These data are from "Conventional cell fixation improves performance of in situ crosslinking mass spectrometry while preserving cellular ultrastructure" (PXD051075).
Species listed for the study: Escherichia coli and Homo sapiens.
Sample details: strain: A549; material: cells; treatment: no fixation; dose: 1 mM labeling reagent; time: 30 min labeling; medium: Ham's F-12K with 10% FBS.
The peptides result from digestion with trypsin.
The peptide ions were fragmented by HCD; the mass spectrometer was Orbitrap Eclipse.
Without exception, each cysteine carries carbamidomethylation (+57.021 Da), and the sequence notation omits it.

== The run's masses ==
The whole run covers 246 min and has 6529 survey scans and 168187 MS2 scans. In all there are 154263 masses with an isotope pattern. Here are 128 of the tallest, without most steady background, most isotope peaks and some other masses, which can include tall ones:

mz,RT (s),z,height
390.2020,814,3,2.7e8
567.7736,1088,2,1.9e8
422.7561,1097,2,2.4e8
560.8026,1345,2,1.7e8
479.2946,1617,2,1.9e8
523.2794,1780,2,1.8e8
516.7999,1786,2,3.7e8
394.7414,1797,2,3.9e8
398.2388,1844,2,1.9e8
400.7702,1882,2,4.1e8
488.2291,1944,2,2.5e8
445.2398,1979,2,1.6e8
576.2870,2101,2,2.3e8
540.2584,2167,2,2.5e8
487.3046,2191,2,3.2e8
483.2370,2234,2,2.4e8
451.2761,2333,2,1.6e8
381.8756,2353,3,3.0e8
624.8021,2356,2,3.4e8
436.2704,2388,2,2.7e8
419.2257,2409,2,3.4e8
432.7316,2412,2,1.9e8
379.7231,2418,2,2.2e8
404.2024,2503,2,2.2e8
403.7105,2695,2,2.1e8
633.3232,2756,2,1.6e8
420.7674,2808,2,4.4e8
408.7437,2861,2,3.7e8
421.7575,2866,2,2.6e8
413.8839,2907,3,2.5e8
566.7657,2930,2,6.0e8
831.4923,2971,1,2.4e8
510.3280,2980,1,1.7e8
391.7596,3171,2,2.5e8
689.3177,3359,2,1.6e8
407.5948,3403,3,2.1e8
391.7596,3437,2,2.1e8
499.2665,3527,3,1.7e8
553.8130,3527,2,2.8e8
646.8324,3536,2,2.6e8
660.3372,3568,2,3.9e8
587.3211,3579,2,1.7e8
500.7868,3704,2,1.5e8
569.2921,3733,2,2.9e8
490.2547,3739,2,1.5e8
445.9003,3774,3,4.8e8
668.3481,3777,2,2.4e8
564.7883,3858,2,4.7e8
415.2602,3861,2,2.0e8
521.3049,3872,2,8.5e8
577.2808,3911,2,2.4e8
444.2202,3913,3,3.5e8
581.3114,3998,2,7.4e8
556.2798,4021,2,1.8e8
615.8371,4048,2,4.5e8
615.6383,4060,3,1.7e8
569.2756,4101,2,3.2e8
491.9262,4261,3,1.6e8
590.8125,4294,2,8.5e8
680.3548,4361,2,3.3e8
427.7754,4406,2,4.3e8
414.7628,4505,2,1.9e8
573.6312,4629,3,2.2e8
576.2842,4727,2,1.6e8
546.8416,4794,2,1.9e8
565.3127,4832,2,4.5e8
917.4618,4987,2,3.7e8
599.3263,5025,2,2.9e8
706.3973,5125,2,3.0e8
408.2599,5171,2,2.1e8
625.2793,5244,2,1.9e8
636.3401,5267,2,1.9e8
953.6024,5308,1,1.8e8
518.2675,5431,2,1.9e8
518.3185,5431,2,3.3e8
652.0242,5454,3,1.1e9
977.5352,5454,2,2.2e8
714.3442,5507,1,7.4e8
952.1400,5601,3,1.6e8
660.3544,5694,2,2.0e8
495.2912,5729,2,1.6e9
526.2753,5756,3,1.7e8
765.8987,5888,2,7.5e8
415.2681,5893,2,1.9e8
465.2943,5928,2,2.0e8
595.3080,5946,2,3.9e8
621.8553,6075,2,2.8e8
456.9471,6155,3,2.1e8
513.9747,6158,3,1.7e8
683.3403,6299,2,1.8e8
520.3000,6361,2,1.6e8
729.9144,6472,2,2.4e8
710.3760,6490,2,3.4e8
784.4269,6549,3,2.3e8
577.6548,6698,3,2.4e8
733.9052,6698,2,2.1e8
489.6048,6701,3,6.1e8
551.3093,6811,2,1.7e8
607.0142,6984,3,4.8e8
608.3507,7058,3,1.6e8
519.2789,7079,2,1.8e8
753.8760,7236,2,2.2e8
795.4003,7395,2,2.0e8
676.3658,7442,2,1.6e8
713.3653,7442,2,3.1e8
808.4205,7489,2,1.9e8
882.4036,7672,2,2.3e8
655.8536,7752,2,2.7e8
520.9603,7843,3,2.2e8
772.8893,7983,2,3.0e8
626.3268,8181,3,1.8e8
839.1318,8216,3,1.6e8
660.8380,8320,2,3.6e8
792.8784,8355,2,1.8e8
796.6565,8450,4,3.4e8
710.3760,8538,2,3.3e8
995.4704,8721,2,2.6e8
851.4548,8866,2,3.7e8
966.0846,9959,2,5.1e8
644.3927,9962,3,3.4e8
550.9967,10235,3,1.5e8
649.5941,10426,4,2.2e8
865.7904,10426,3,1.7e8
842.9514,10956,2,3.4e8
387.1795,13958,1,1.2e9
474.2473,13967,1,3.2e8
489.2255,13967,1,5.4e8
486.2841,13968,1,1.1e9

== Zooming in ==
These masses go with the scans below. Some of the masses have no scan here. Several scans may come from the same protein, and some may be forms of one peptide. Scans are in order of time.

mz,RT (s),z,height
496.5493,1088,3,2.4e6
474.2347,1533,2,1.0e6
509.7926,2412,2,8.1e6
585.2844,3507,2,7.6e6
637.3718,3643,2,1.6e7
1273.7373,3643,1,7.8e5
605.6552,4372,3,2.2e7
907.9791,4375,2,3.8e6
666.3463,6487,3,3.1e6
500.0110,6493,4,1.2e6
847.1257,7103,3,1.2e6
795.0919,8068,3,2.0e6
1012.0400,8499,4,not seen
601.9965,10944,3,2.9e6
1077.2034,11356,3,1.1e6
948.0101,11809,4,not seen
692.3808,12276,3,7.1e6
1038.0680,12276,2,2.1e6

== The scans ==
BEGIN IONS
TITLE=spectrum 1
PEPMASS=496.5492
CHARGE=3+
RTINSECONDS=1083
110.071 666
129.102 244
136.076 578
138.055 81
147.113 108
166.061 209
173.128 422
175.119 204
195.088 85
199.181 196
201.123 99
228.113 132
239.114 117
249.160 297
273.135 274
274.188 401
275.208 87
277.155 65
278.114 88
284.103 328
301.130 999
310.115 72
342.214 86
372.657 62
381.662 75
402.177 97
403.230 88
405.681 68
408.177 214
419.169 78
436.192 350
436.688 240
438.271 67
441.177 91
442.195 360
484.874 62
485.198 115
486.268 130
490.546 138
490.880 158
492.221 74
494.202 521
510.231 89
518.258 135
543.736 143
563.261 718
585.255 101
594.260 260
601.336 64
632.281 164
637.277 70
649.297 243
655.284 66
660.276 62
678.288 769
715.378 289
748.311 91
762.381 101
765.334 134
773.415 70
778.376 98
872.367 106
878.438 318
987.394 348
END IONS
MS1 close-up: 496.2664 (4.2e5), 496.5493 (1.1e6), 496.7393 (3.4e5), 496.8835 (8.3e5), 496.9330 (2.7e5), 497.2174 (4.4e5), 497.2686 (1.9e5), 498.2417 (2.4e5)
Peak assignments: -
Match: unidentified

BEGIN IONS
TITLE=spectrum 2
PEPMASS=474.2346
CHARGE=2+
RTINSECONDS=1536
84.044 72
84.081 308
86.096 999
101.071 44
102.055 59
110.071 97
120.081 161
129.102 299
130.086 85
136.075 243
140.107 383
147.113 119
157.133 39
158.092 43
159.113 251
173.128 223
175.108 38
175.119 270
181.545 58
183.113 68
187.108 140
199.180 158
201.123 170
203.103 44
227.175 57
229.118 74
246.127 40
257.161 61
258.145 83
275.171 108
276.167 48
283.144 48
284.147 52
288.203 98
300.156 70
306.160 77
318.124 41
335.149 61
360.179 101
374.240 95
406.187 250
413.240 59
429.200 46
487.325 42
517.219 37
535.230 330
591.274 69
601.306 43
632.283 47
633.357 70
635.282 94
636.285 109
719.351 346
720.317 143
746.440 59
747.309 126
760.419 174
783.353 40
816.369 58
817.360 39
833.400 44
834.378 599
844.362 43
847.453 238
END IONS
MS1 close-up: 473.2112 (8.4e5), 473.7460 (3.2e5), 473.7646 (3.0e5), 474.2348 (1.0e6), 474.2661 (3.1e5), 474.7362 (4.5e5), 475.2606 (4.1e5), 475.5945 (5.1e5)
Peak assignments: immonium E-H2O 84.044, immonium L/I 86.096, immonium E 102.055, y1-NH3+ 158.092, y1+ 175.119, a2+ 201.123, b2+ 229.118, internal DK(prop) 300.156, y2-NH3+ 318.124, y2+ 335.149, y5++ 360.179, y3+ 406.187, b3+ 413.240, internal DK(prop)E 429.200, y4-H2O+ 517.219, y4+ 535.230, y5+ 719.351, y6-H2O+ 816.369, y6+ 834.378
Match: IDK(prop)EACR
Assignment confidence: probable
Alternative assignments: none

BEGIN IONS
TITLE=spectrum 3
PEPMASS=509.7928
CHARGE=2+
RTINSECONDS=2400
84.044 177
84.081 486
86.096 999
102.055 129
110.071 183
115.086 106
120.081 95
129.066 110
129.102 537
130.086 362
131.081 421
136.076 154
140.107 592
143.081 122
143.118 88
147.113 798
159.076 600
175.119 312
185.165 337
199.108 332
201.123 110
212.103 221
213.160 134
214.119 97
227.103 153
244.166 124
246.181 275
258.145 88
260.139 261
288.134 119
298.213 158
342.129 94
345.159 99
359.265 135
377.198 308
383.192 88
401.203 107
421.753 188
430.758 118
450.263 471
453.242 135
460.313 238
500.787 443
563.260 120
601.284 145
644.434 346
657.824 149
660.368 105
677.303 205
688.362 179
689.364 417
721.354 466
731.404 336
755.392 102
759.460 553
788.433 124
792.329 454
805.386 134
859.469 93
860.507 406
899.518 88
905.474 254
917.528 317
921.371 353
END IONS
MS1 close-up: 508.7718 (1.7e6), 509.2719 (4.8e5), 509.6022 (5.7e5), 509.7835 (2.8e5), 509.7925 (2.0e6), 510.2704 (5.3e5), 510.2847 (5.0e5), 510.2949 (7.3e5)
Peak assignments: immonium K-NH3 84.081, immonium L/I 86.096, y1-H2O+ 129.102, y1-NH3+ 130.086, a2+ 131.081, y1+ 147.113, b2+ 159.076, internal LV-CO 185.165, internal LV 213.160, y2+ 246.181, y3+ 359.265, internal TDK(prop)-H2O 383.192, internal TDK(prop) 401.203, y7-H2O++ 421.753, y7++ 430.758, y8-H2O++ 450.263, y4+ 460.313, precursor-H2O++ 500.787, y5+ 644.434, b7-H2O+ 755.392, y6+ 759.460, y7+ 860.507, y8-H2O+ 899.518, y8+ 917.528
Match: TGTDK(prop)TLVK
Assignment confidence: probable
Alternative assignments: none

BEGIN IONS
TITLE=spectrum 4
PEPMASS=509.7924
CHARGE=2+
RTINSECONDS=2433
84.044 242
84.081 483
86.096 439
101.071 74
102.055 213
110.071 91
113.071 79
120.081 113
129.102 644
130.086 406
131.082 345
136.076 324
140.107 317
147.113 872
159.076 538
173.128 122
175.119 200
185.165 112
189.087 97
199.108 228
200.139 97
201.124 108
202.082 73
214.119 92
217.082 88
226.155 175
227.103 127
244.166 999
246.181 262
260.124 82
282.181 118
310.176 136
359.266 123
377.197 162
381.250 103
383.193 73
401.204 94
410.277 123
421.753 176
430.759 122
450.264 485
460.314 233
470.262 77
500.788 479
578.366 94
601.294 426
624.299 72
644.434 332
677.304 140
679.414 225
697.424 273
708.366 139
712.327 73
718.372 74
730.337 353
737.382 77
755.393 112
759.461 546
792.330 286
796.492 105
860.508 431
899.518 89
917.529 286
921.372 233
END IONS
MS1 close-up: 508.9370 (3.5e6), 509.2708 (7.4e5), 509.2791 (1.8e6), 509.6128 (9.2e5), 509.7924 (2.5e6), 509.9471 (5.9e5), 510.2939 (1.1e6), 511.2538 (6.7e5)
Same precursor as scan 3. The peaks in common include that scan's y2+, y3+, y4+, y5+, y6+, y7+, y7++ and y8+.
Peak assignments: immonium K-NH3 84.081, immonium L/I 86.096, y1-H2O+ 129.102, y1-NH3+ 130.086, a2+ 131.082, y1+ 147.113, b2+ 159.076, internal TD-CO 189.087, internal TD 217.082, y2+ 246.181, b3+ 260.124, y3+ 359.266, internal TDK(prop)-H2O 383.193, internal TDK(prop) 401.204, y7-H2O++ 421.753, y7++ 430.759, y8-H2O++ 450.264, y4+ 460.314, precursor-H2O++ 500.788, y5+ 644.434, b7-H2O+ 755.393, y6+ 759.461, y7+ 860.508, y8-H2O+ 899.518, y8+ 917.529
Match: TGTDK(prop)TLVK
Assignment confidence: probable
Alternative assignments: none

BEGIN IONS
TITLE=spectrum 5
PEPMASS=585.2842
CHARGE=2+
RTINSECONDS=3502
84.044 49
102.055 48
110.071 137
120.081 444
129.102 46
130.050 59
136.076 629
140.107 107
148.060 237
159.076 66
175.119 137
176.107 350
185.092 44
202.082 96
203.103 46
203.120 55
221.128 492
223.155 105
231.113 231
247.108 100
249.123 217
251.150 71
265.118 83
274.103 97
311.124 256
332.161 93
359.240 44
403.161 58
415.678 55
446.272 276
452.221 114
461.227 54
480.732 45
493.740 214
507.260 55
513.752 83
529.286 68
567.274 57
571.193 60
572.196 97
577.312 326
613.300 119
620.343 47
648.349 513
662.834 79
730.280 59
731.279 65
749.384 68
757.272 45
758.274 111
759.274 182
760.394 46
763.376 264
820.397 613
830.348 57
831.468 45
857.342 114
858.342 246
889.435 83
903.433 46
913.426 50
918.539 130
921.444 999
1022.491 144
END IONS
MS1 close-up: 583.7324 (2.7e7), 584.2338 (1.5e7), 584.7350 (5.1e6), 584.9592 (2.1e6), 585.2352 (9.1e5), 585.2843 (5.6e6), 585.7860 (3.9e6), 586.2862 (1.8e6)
Peak assignments: immonium F 120.081, internal TG 159.076, y1+ 175.119, internal TT-H2O 185.092, internal TT 203.103, a2+ 221.128, b2-H2O+ 231.113, b2+ 249.123, internal TGD 274.103, b3-H2O+ 332.161, y2+ 359.240, y3+ 446.272, y8-H2O++ 452.221, y8++ 461.227, y4+ 577.312, y5+ 648.349, y6+ 763.376, y7+ 820.397, y8-H2O+ 903.433, y8+ 921.444, y9+ 1022.491
Match: FTTGDAMSK(prop)R
Assignment confidence: probable
Alternative assignments: none

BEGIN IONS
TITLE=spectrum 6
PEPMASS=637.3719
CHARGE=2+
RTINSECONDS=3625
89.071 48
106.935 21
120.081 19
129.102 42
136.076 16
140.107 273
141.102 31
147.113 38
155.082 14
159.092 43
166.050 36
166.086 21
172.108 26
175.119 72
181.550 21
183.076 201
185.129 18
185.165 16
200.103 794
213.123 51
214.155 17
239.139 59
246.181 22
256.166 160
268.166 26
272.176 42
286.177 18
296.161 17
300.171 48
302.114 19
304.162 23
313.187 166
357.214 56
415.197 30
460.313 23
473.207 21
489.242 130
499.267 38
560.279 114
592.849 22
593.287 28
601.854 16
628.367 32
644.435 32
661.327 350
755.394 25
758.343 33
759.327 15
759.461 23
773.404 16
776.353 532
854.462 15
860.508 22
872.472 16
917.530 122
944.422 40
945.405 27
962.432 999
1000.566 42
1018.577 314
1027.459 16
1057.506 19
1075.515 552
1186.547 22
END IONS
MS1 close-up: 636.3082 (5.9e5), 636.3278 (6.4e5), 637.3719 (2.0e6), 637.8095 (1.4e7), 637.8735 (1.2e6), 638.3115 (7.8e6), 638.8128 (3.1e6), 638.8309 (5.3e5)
Compared with scan 3, this peptide measures about 255.16 Da heavier. Shared peaks include scan 3's y1+, y2+, y4+, y5+, y6+, y7+ and y8+.
Peak assignments: y1-H2O+ 129.102, y1+ 147.113, b2-NH3+ 239.139, y2+ 246.181, b2+ 256.166, b3+ 357.214, y4+ 460.313, y10-H2O++ 592.849, y10++ 601.854, precursor-H2O++ 628.367, y5+ 644.435, y6+ 759.461, y7+ 860.508, y8+ 917.530, y9-H2O+ 1000.566, y9+ 1018.577
Match: AK(prop)TGTDK(prop)TLVK
Assignment confidence: probable
Alternative assignments: none

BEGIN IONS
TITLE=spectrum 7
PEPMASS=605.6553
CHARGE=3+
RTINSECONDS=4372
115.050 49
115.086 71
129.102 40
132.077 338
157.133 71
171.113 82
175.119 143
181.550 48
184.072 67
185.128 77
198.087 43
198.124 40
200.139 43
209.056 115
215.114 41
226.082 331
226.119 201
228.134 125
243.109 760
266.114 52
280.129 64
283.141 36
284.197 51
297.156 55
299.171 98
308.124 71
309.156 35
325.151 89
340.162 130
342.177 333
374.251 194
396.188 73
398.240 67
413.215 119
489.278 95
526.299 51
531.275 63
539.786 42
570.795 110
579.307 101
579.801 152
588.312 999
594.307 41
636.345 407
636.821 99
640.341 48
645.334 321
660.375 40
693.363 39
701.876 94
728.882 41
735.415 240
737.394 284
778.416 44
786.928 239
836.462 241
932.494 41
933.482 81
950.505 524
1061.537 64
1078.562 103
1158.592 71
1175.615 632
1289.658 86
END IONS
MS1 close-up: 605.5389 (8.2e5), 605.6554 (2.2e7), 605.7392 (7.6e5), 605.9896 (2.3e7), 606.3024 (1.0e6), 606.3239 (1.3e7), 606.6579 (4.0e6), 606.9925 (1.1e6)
Peak assignments: internal AL-CO 157.133, internal VA 171.113, y1+ 175.119, internal AL 185.128, internal PQ-CO 198.124, internal AK 200.139, a2+ 215.114, b2-NH3+ 226.082, internal PQ 226.119, internal QV 228.134, b2+ 243.109, internal VAL 284.197, internal QVA 299.171, b3-NH3+ 325.151, internal NPQ 340.162, b3+ 342.177, y3+ 374.251, b4-NH3+ 396.188, internal VALN 398.240, b4+ 413.215, y4+ 489.278, b5+ 526.299, y9-NH3++ 531.275, y9++ 539.786, y10-H2O++ 579.307, y10-NH3++ 579.801, y10++ 588.312, y5+ 636.345, y11-NH3++ 636.821, b6+ 640.341, y11++ 645.334, y12-NH3++ 693.363, y12++ 701.876, y13-NH3++ 728.882, y6+ 735.415, b7+ 737.394, y14-NH3++ 778.416, y14++ 786.928, y7+ 836.462, y8-H2O+ 932.494, y8-NH3+ 933.482, y8+ 950.505, y9-NH3+ 1061.537, y9+ 1078.562, y10-NH3+ 1158.592, y10+ 1175.615, y11+ 1289.658
Match: NQVALNPQNTVFDAKR
Assignment confidence: secure
Alternative assignments: none

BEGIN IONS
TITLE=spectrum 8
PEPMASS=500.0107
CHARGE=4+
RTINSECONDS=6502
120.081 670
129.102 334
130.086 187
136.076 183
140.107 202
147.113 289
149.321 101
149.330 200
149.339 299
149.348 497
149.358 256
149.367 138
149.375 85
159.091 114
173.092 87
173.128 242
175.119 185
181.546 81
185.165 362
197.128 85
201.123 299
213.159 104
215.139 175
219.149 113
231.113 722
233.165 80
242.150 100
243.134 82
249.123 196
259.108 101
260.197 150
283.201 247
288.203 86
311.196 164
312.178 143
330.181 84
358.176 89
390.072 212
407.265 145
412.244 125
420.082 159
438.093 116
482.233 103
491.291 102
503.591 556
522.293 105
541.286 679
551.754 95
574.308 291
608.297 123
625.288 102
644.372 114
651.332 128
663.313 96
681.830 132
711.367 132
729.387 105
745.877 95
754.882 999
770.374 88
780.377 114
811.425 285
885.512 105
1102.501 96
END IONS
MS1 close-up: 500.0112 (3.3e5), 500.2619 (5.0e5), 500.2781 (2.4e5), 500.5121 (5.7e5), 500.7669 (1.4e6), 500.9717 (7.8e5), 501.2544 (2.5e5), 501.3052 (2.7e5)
Peak assignments: immonium F 120.081, y1-H2O+ 129.102, y1-NH3+ 130.086, y1+ 147.113, internal IS-CO 173.128, internal VI-CO 185.165, internal IS 201.123, internal VI 213.159, internal EL-CO 215.139, internal EL 243.134, a2+ 249.123, b2-H2O+ 259.108, y2+ 260.197, b3-H2O+ 358.176, y3+ 407.265, y12+++ 503.591, y4+ 522.293, y13+++ 541.286, y14+++ 574.308, y5+ 651.332, y11++ 711.367, y12-H2O++ 745.877, y12++ 754.882, y6+ 780.377, y13++ 811.425
Match: EFVISDRKELEEDFIK
Assignment confidence: secure
Alternative assignments: none

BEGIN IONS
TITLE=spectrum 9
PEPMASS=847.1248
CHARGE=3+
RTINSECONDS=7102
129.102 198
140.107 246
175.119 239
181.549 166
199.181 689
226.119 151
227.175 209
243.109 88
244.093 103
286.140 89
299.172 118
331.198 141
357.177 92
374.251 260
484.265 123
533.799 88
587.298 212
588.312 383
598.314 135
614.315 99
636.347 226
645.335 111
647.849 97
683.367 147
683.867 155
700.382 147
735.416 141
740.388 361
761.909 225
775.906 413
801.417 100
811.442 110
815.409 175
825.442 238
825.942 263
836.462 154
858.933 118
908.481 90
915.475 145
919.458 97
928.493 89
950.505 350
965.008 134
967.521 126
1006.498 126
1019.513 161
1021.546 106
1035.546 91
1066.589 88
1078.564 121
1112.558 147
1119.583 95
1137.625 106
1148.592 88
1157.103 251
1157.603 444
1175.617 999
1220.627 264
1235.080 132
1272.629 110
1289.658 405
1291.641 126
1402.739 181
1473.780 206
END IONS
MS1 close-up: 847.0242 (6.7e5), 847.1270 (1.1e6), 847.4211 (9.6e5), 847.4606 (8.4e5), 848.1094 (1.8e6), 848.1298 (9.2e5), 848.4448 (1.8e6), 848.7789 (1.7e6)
Compared with scan 7, this peptide measures about 724.41 Da heavier. The peaks in common include scan 7's y6+, y7+, y8+, y9+, y10+, y10++, y11+ and y11++. Moved by the same mass: scan 7's b2+ to 967.521 (b9+ here), b3+ to 1066.589 (b10+ here), b4+ to 1137.625 (b11+ here).
Peak assignments: y1+ 175.119, a2+ 199.181, internal PQ 226.119, b2+ 227.175, internal NQ 243.109, internal GDA 244.093, internal IGD 286.140, internal K(prop)N 299.172, internal IGDA 357.177, y3+ 374.251, b9++ 484.265, b10++ 533.799, y10++ 588.312, y5+ 636.347, y11++ 645.335, y6+ 735.416, y7+ 836.462, y8+ 950.505, b9+ 967.521, b10+ 1066.589, y9+ 1078.564, y20-H2O++ 1119.583, b11+ 1137.625, y21-NH3++ 1148.592, y21++ 1157.103, y10-H2O+ 1157.603, y10+ 1175.617, y11-NH3+ 1272.629, y11+ 1289.658, y12+ 1402.739, y13+ 1473.780
Match: LIGDAAK(prop)NQVALNPQNTVFDAKR
Assignment confidence: favoured
Alternative assignments: none

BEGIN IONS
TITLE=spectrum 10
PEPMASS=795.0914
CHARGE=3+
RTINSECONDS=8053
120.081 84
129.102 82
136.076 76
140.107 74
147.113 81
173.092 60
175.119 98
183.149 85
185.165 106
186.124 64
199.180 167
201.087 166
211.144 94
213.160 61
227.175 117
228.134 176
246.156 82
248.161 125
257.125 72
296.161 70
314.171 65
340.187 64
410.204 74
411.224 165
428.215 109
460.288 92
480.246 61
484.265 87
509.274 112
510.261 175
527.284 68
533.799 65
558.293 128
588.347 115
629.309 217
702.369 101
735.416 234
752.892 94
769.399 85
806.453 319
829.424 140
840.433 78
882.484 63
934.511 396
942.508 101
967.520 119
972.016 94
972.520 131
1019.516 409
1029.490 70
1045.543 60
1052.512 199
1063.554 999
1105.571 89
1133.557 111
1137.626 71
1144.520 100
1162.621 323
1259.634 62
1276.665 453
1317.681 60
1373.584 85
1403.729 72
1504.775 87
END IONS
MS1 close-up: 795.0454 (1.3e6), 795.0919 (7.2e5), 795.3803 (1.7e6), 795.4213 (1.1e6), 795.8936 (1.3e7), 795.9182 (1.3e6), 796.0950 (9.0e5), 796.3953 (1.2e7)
Peak assignments: immonium F 120.081, y1-H2O+ 129.102, y1+ 147.113, a2+ 199.180, b2+ 227.175, y4+ 480.246, b9++ 484.265, y9++ 510.261, b10++ 533.799, b9+ 967.520, y9+ 1019.516, y10+ 1133.557, b11+ 1137.626, y12+ 1317.681
Match: LIGDAAK(prop)NQVALNPQNTVFDAK
Assignment confidence: outside chance
Alternative assignments: none

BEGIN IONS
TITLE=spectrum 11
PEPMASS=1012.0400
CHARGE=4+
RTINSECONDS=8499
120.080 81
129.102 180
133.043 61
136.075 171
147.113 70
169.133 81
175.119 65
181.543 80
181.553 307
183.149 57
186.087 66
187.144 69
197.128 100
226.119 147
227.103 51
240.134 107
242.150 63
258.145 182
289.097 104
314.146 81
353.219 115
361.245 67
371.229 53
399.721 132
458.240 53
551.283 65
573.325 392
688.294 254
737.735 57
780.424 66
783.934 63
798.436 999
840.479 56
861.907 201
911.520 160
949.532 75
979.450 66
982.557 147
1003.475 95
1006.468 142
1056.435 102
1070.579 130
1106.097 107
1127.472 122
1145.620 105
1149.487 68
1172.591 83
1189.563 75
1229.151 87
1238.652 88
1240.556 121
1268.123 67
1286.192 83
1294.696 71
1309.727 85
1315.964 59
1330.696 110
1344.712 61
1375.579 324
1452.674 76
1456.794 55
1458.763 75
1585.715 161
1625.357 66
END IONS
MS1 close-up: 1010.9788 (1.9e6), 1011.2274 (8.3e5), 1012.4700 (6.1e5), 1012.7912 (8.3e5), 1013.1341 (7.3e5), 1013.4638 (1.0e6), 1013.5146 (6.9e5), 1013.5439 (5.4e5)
Peak assignments: immonium F 120.080, y1-H2O+ 129.102, immonium Y 136.075, y1+ 147.113, internal AGG 186.087, internal QGQ 314.146, y3+ 361.245, y7++ 399.721, internal PQPDL 551.283, y5+ 573.325, y7-H2O+ 780.424, y7+ 798.436, y8+ 911.520, y9+ 982.557, y10+ 1145.620, b23-NH3++ 1229.151, y12+ 1330.696, y13+ 1458.763
Match: VTIPYRPK(prop)PSSSPVIFAGGQAYTIQGQYAIPQPDLTK
Assignment confidence: uncertain
Alternative assignments: none

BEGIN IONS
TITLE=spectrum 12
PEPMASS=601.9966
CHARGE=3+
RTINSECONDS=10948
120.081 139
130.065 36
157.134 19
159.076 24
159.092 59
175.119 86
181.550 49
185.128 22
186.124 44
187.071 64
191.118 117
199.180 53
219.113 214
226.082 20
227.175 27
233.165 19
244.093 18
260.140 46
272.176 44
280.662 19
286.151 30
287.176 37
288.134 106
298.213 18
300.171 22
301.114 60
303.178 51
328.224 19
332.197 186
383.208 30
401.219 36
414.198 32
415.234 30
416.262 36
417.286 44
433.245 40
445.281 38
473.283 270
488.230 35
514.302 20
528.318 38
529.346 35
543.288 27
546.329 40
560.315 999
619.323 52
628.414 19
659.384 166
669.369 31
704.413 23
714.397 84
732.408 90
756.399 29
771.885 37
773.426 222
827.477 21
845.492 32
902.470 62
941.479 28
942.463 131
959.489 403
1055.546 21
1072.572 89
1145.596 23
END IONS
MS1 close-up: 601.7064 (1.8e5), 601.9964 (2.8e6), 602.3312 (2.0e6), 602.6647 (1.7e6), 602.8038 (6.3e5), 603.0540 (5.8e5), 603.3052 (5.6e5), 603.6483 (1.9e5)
Peak assignments: immonium F 120.081, internal AL-CO 157.134, internal GE-CO 159.076, immonium W 159.092, y1+ 175.119, internal AL 185.128, internal GE 187.071, a2+ 191.118, internal LI-CO 199.180, b2+ 219.113, internal EN-H2O 226.082, internal LI 227.175, internal EN 244.093, internal TW-CO 260.140, internal WI-CO 272.176, y5++ 280.662, y2-NH3+ 286.151, internal TW 288.134, internal ALI 298.213, internal WI 300.171, internal GEN 301.114, y2+ 303.178, internal LIT 328.224, b3+ 332.197, internal ITW-H2O 383.208, internal ITW 401.219, internal IGEN 414.198, y3+ 416.262, a4+ 417.286, b4+ 445.281, y4+ 473.283, internal LITW 514.302, b5-H2O+ 528.318, y5-NH3+ 543.288, b5+ 546.329, y5+ 560.315, y6+ 659.384, a6+ 704.413, b6-H2O+ 714.397, b6+ 732.408, y7-NH3+ 756.399, y7+ 773.426, b7-H2O+ 827.477, b7+ 845.492, y8+ 902.470, y9-H2O+ 941.479, y9-NH3+ 942.463, y9+ 959.489, y10-NH3+ 1055.546, y10+ 1072.572, b10+ 1145.596
Match: FALITWIGENVSGLQR
Assignment confidence: secure
Alternative assignments: none

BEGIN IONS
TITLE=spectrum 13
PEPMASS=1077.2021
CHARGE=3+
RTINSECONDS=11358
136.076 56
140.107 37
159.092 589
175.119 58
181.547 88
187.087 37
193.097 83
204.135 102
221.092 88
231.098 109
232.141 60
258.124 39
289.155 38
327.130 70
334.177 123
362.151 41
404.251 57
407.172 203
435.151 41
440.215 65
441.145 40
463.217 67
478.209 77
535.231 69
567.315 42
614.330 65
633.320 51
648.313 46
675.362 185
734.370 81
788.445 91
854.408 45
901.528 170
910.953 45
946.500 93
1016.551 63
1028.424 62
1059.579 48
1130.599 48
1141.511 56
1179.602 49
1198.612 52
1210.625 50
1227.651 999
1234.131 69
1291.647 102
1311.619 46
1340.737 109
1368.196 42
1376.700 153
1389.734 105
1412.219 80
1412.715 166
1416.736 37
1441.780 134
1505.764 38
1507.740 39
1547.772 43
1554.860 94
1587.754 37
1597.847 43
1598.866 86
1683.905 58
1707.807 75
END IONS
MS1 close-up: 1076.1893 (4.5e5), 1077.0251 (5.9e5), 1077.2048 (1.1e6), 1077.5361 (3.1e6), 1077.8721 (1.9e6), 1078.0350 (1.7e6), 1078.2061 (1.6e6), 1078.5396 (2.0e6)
Peak assignments: immonium Y 136.076, immonium W 159.092, y1+ 175.119, a2+ 193.097, b2+ 221.092, y2+ 232.141, internal WA 258.124, internal PND 327.130, b3+ 407.172, internal IPND 440.215, b4+ 478.209, b5+ 535.231, y11++ 614.330, b6+ 648.313, y6+ 675.362, y7+ 788.445, y8+ 901.528, y9+ 1016.551, y10+ 1130.599, y22++ 1198.612, y11-NH3+ 1210.625, y11+ 1227.651, y23++ 1234.131, y24++ 1291.647, y12+ 1340.737, y26-NH3++ 1368.196, y26++ 1376.700, y27++ 1412.219, y27++ isotope 1412.715, y13+ 1441.780, y14+ 1554.860, y15+ 1683.905
Match: GYWAGLDASAQTTSHELTIPNDLIGCIIGR
Assignment confidence: secure
Alternative assignments: none
Likely co-fragmented peptide: YGIICMEDLIHEIYTVGK (2+), giving y2+ 204.135, b3+ 334.177, y4+ 404.251, y5+ 567.315, y8+ 946.500, y9+ 1059.579, y12+ 1416.736, y13+ 1547.772, b13+ 1587.754, y14+ 1707.807

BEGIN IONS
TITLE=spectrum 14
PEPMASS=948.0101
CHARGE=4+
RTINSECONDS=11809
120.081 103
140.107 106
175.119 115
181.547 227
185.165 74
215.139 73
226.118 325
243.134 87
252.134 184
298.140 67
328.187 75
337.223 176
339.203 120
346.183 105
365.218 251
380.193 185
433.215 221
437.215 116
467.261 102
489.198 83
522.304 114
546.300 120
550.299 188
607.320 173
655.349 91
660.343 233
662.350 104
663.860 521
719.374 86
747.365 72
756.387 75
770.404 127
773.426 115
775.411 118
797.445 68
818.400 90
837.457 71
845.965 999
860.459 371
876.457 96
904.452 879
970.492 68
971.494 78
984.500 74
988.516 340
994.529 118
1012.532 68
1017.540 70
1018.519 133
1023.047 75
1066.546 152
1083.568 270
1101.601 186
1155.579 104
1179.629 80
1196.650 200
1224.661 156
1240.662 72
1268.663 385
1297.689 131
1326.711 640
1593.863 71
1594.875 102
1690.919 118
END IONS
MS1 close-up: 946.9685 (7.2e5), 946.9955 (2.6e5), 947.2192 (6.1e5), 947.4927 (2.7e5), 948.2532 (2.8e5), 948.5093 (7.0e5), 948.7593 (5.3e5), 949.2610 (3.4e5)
Peak assignments: -
Match: unknown
Some peaks fit a peptide that may have been co-isolated: VLDLSGNALEALPPGQGLGPAEPPGLPQLQSLNLSGNR (4+), giving y1+ 175.119, b3+ 328.187, y3+ 346.183, y4+ 433.215, y5+ 546.300, y6+ 660.343, b8+ 770.404, y7+ 773.426, y8+ 860.459, y9+ 988.516, b10+ 1012.532, b11+ 1083.568, y10+ 1101.601, b12+ 1196.650, y12+ 1326.711, y15+ 1593.863, y16+ 1690.919

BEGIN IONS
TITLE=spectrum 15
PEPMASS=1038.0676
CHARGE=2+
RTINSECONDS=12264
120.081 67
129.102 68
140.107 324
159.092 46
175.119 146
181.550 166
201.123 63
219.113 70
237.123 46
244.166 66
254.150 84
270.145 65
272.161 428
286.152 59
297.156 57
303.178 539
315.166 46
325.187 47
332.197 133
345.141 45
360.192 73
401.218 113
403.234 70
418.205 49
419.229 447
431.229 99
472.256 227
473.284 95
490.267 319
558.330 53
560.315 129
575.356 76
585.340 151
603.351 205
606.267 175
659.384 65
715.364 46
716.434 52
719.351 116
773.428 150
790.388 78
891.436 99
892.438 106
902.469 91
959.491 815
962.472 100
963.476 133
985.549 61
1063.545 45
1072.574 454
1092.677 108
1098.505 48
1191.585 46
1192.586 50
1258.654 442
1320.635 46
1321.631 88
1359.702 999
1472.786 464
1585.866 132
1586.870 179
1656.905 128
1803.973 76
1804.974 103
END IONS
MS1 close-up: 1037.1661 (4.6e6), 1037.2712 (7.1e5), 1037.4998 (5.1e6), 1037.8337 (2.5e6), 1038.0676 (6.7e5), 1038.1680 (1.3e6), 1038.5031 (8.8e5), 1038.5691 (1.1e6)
Relative to scan 12, the neutral mass is about 271.15 Da heavier. Shared peaks include that scan's y2+, y4+, y5+, y6+, y7+, y8+, y9+ and y10+. Moved by the same mass: scan 12's b2+ to 490.267 (b4+ here), b3+ to 603.351 (b5+ here), b4+ to 716.434 (b6+ here).
Peak assignments: immonium F 120.081, immonium W 159.092, y1+ 175.119, internal FA 219.113, a2+ 244.166, b2-H2O+ 254.150, b2+ 272.161, y2-NH3+ 286.152, y2+ 303.178, internal K(prop)F 332.197, b3-H2O+ 401.218, internal K(prop)FA 403.234, b3+ 419.229, b4-H2O+ 472.256, y4+ 473.284, b4+ 490.267, y5+ 560.315, a5+ 575.356, b5-H2O+ 585.340, b5+ 603.351, y6+ 659.384, b6+ 716.434, y7+ 773.428, y8+ 902.469, y9+ 959.491, b8-H2O+ 985.549, y10+ 1072.574, y11+ 1258.654, y12+ 1359.702, y13+ 1472.786, y14+ 1585.866, y14+ isotope 1586.870, y15+ 1656.905, y16+ 1803.973, y16+ isotope 1804.974
Match: SK(prop)FALITWIGENVSGLQR
Assignment confidence: probable
Alternative assignments: none

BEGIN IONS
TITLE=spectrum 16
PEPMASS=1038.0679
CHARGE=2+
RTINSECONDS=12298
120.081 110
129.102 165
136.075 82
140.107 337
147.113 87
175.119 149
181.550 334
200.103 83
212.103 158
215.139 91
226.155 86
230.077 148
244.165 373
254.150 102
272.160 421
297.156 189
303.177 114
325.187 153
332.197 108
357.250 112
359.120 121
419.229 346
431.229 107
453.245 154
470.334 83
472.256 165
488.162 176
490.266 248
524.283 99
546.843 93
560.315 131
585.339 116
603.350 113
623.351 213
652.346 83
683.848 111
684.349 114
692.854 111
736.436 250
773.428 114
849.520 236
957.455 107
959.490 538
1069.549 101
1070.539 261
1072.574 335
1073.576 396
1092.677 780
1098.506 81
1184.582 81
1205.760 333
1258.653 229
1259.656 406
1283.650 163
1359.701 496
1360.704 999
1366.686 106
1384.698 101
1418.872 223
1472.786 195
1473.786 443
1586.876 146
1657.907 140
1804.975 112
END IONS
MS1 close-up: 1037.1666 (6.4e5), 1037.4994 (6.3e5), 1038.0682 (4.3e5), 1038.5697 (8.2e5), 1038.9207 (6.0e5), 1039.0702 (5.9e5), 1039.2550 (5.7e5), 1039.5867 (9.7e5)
The same precursor as scan 15. Recurring here: that scan's y2+, y5+, y7+, y9+, y10+, y11+, y12+ and y13+.
Peak assignments: immonium F 120.081, y1+ 175.119, a2+ 244.165, b2-H2O+ 254.150, b2+ 272.160, y2+ 303.177, internal FAL 332.197, b3+ 419.229, b4-H2O+ 472.256, b4+ 490.266, y5+ 560.315, b5-H2O+ 585.339, b5+ 603.350, y7+ 773.428, y9+ 959.490, y10+ 1072.574, y10+ isotope 1073.576, y11+ 1258.653, y12+ 1359.701, y13+ 1472.786
Match: SK(prop)FALITWIGENVSGLQR
Assignment confidence: probable
Alternative assignments: none

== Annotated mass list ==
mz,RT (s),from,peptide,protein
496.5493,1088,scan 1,unknown,-
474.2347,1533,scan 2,IDK(prop)EACR,COTL1
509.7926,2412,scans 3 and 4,TGTDK(prop)TLVK,COTL1
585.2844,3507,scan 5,FTTGDAMSK(prop)R,COTL1
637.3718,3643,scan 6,AK(prop)TGTDK(prop)TLVK,COTL1
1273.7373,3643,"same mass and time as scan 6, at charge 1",AK(prop)TGTDK(prop)TLVK,COTL1
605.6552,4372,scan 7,NQVALNPQNTVFDAKR,HSPA1A
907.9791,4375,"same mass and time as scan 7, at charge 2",NQVALNPQNTVFDAKR,HSPA1A
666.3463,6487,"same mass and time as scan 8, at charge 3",EFVISDRKELEEDFIK,COTL1
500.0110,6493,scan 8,EFVISDRKELEEDFIK,COTL1
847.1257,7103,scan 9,LIGDAAK(prop)NQVALNPQNTVFDAKR (uncertain),"HSPA1A, if the peptide is right"
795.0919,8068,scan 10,LIGDAAK(prop)NQVALNPQNTVFDAK (only a guess),"HSPA1A, if the peptide is right"
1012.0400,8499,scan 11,VTIPYRPK(prop)PSSSPVIFAGGQAYTIQGQYAIPQPDLTK (only a guess),"PCBP2 (or a close relative), if the peptide is right"
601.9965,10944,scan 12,FALITWIGENVSGLQR,COTL1
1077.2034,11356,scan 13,GYWAGLDASAQTTSHELTIPNDLIGCIIGR,PCBP2 (or a close relative)
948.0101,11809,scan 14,unknown,-
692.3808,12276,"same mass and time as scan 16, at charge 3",SK(prop)FALITWIGENVSGLQR,COTL1
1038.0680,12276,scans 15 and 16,SK(prop)FALITWIGENVSGLQR,COTL1

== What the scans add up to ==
- Scans 2, 3, 4, 5, 6, 8, 12, 15 and 16: 7 peptides of Coactosin-like protein (COTL1, Q14019). These scans cover residues 5-11, 64-102 and 111-126 of its 142 residues.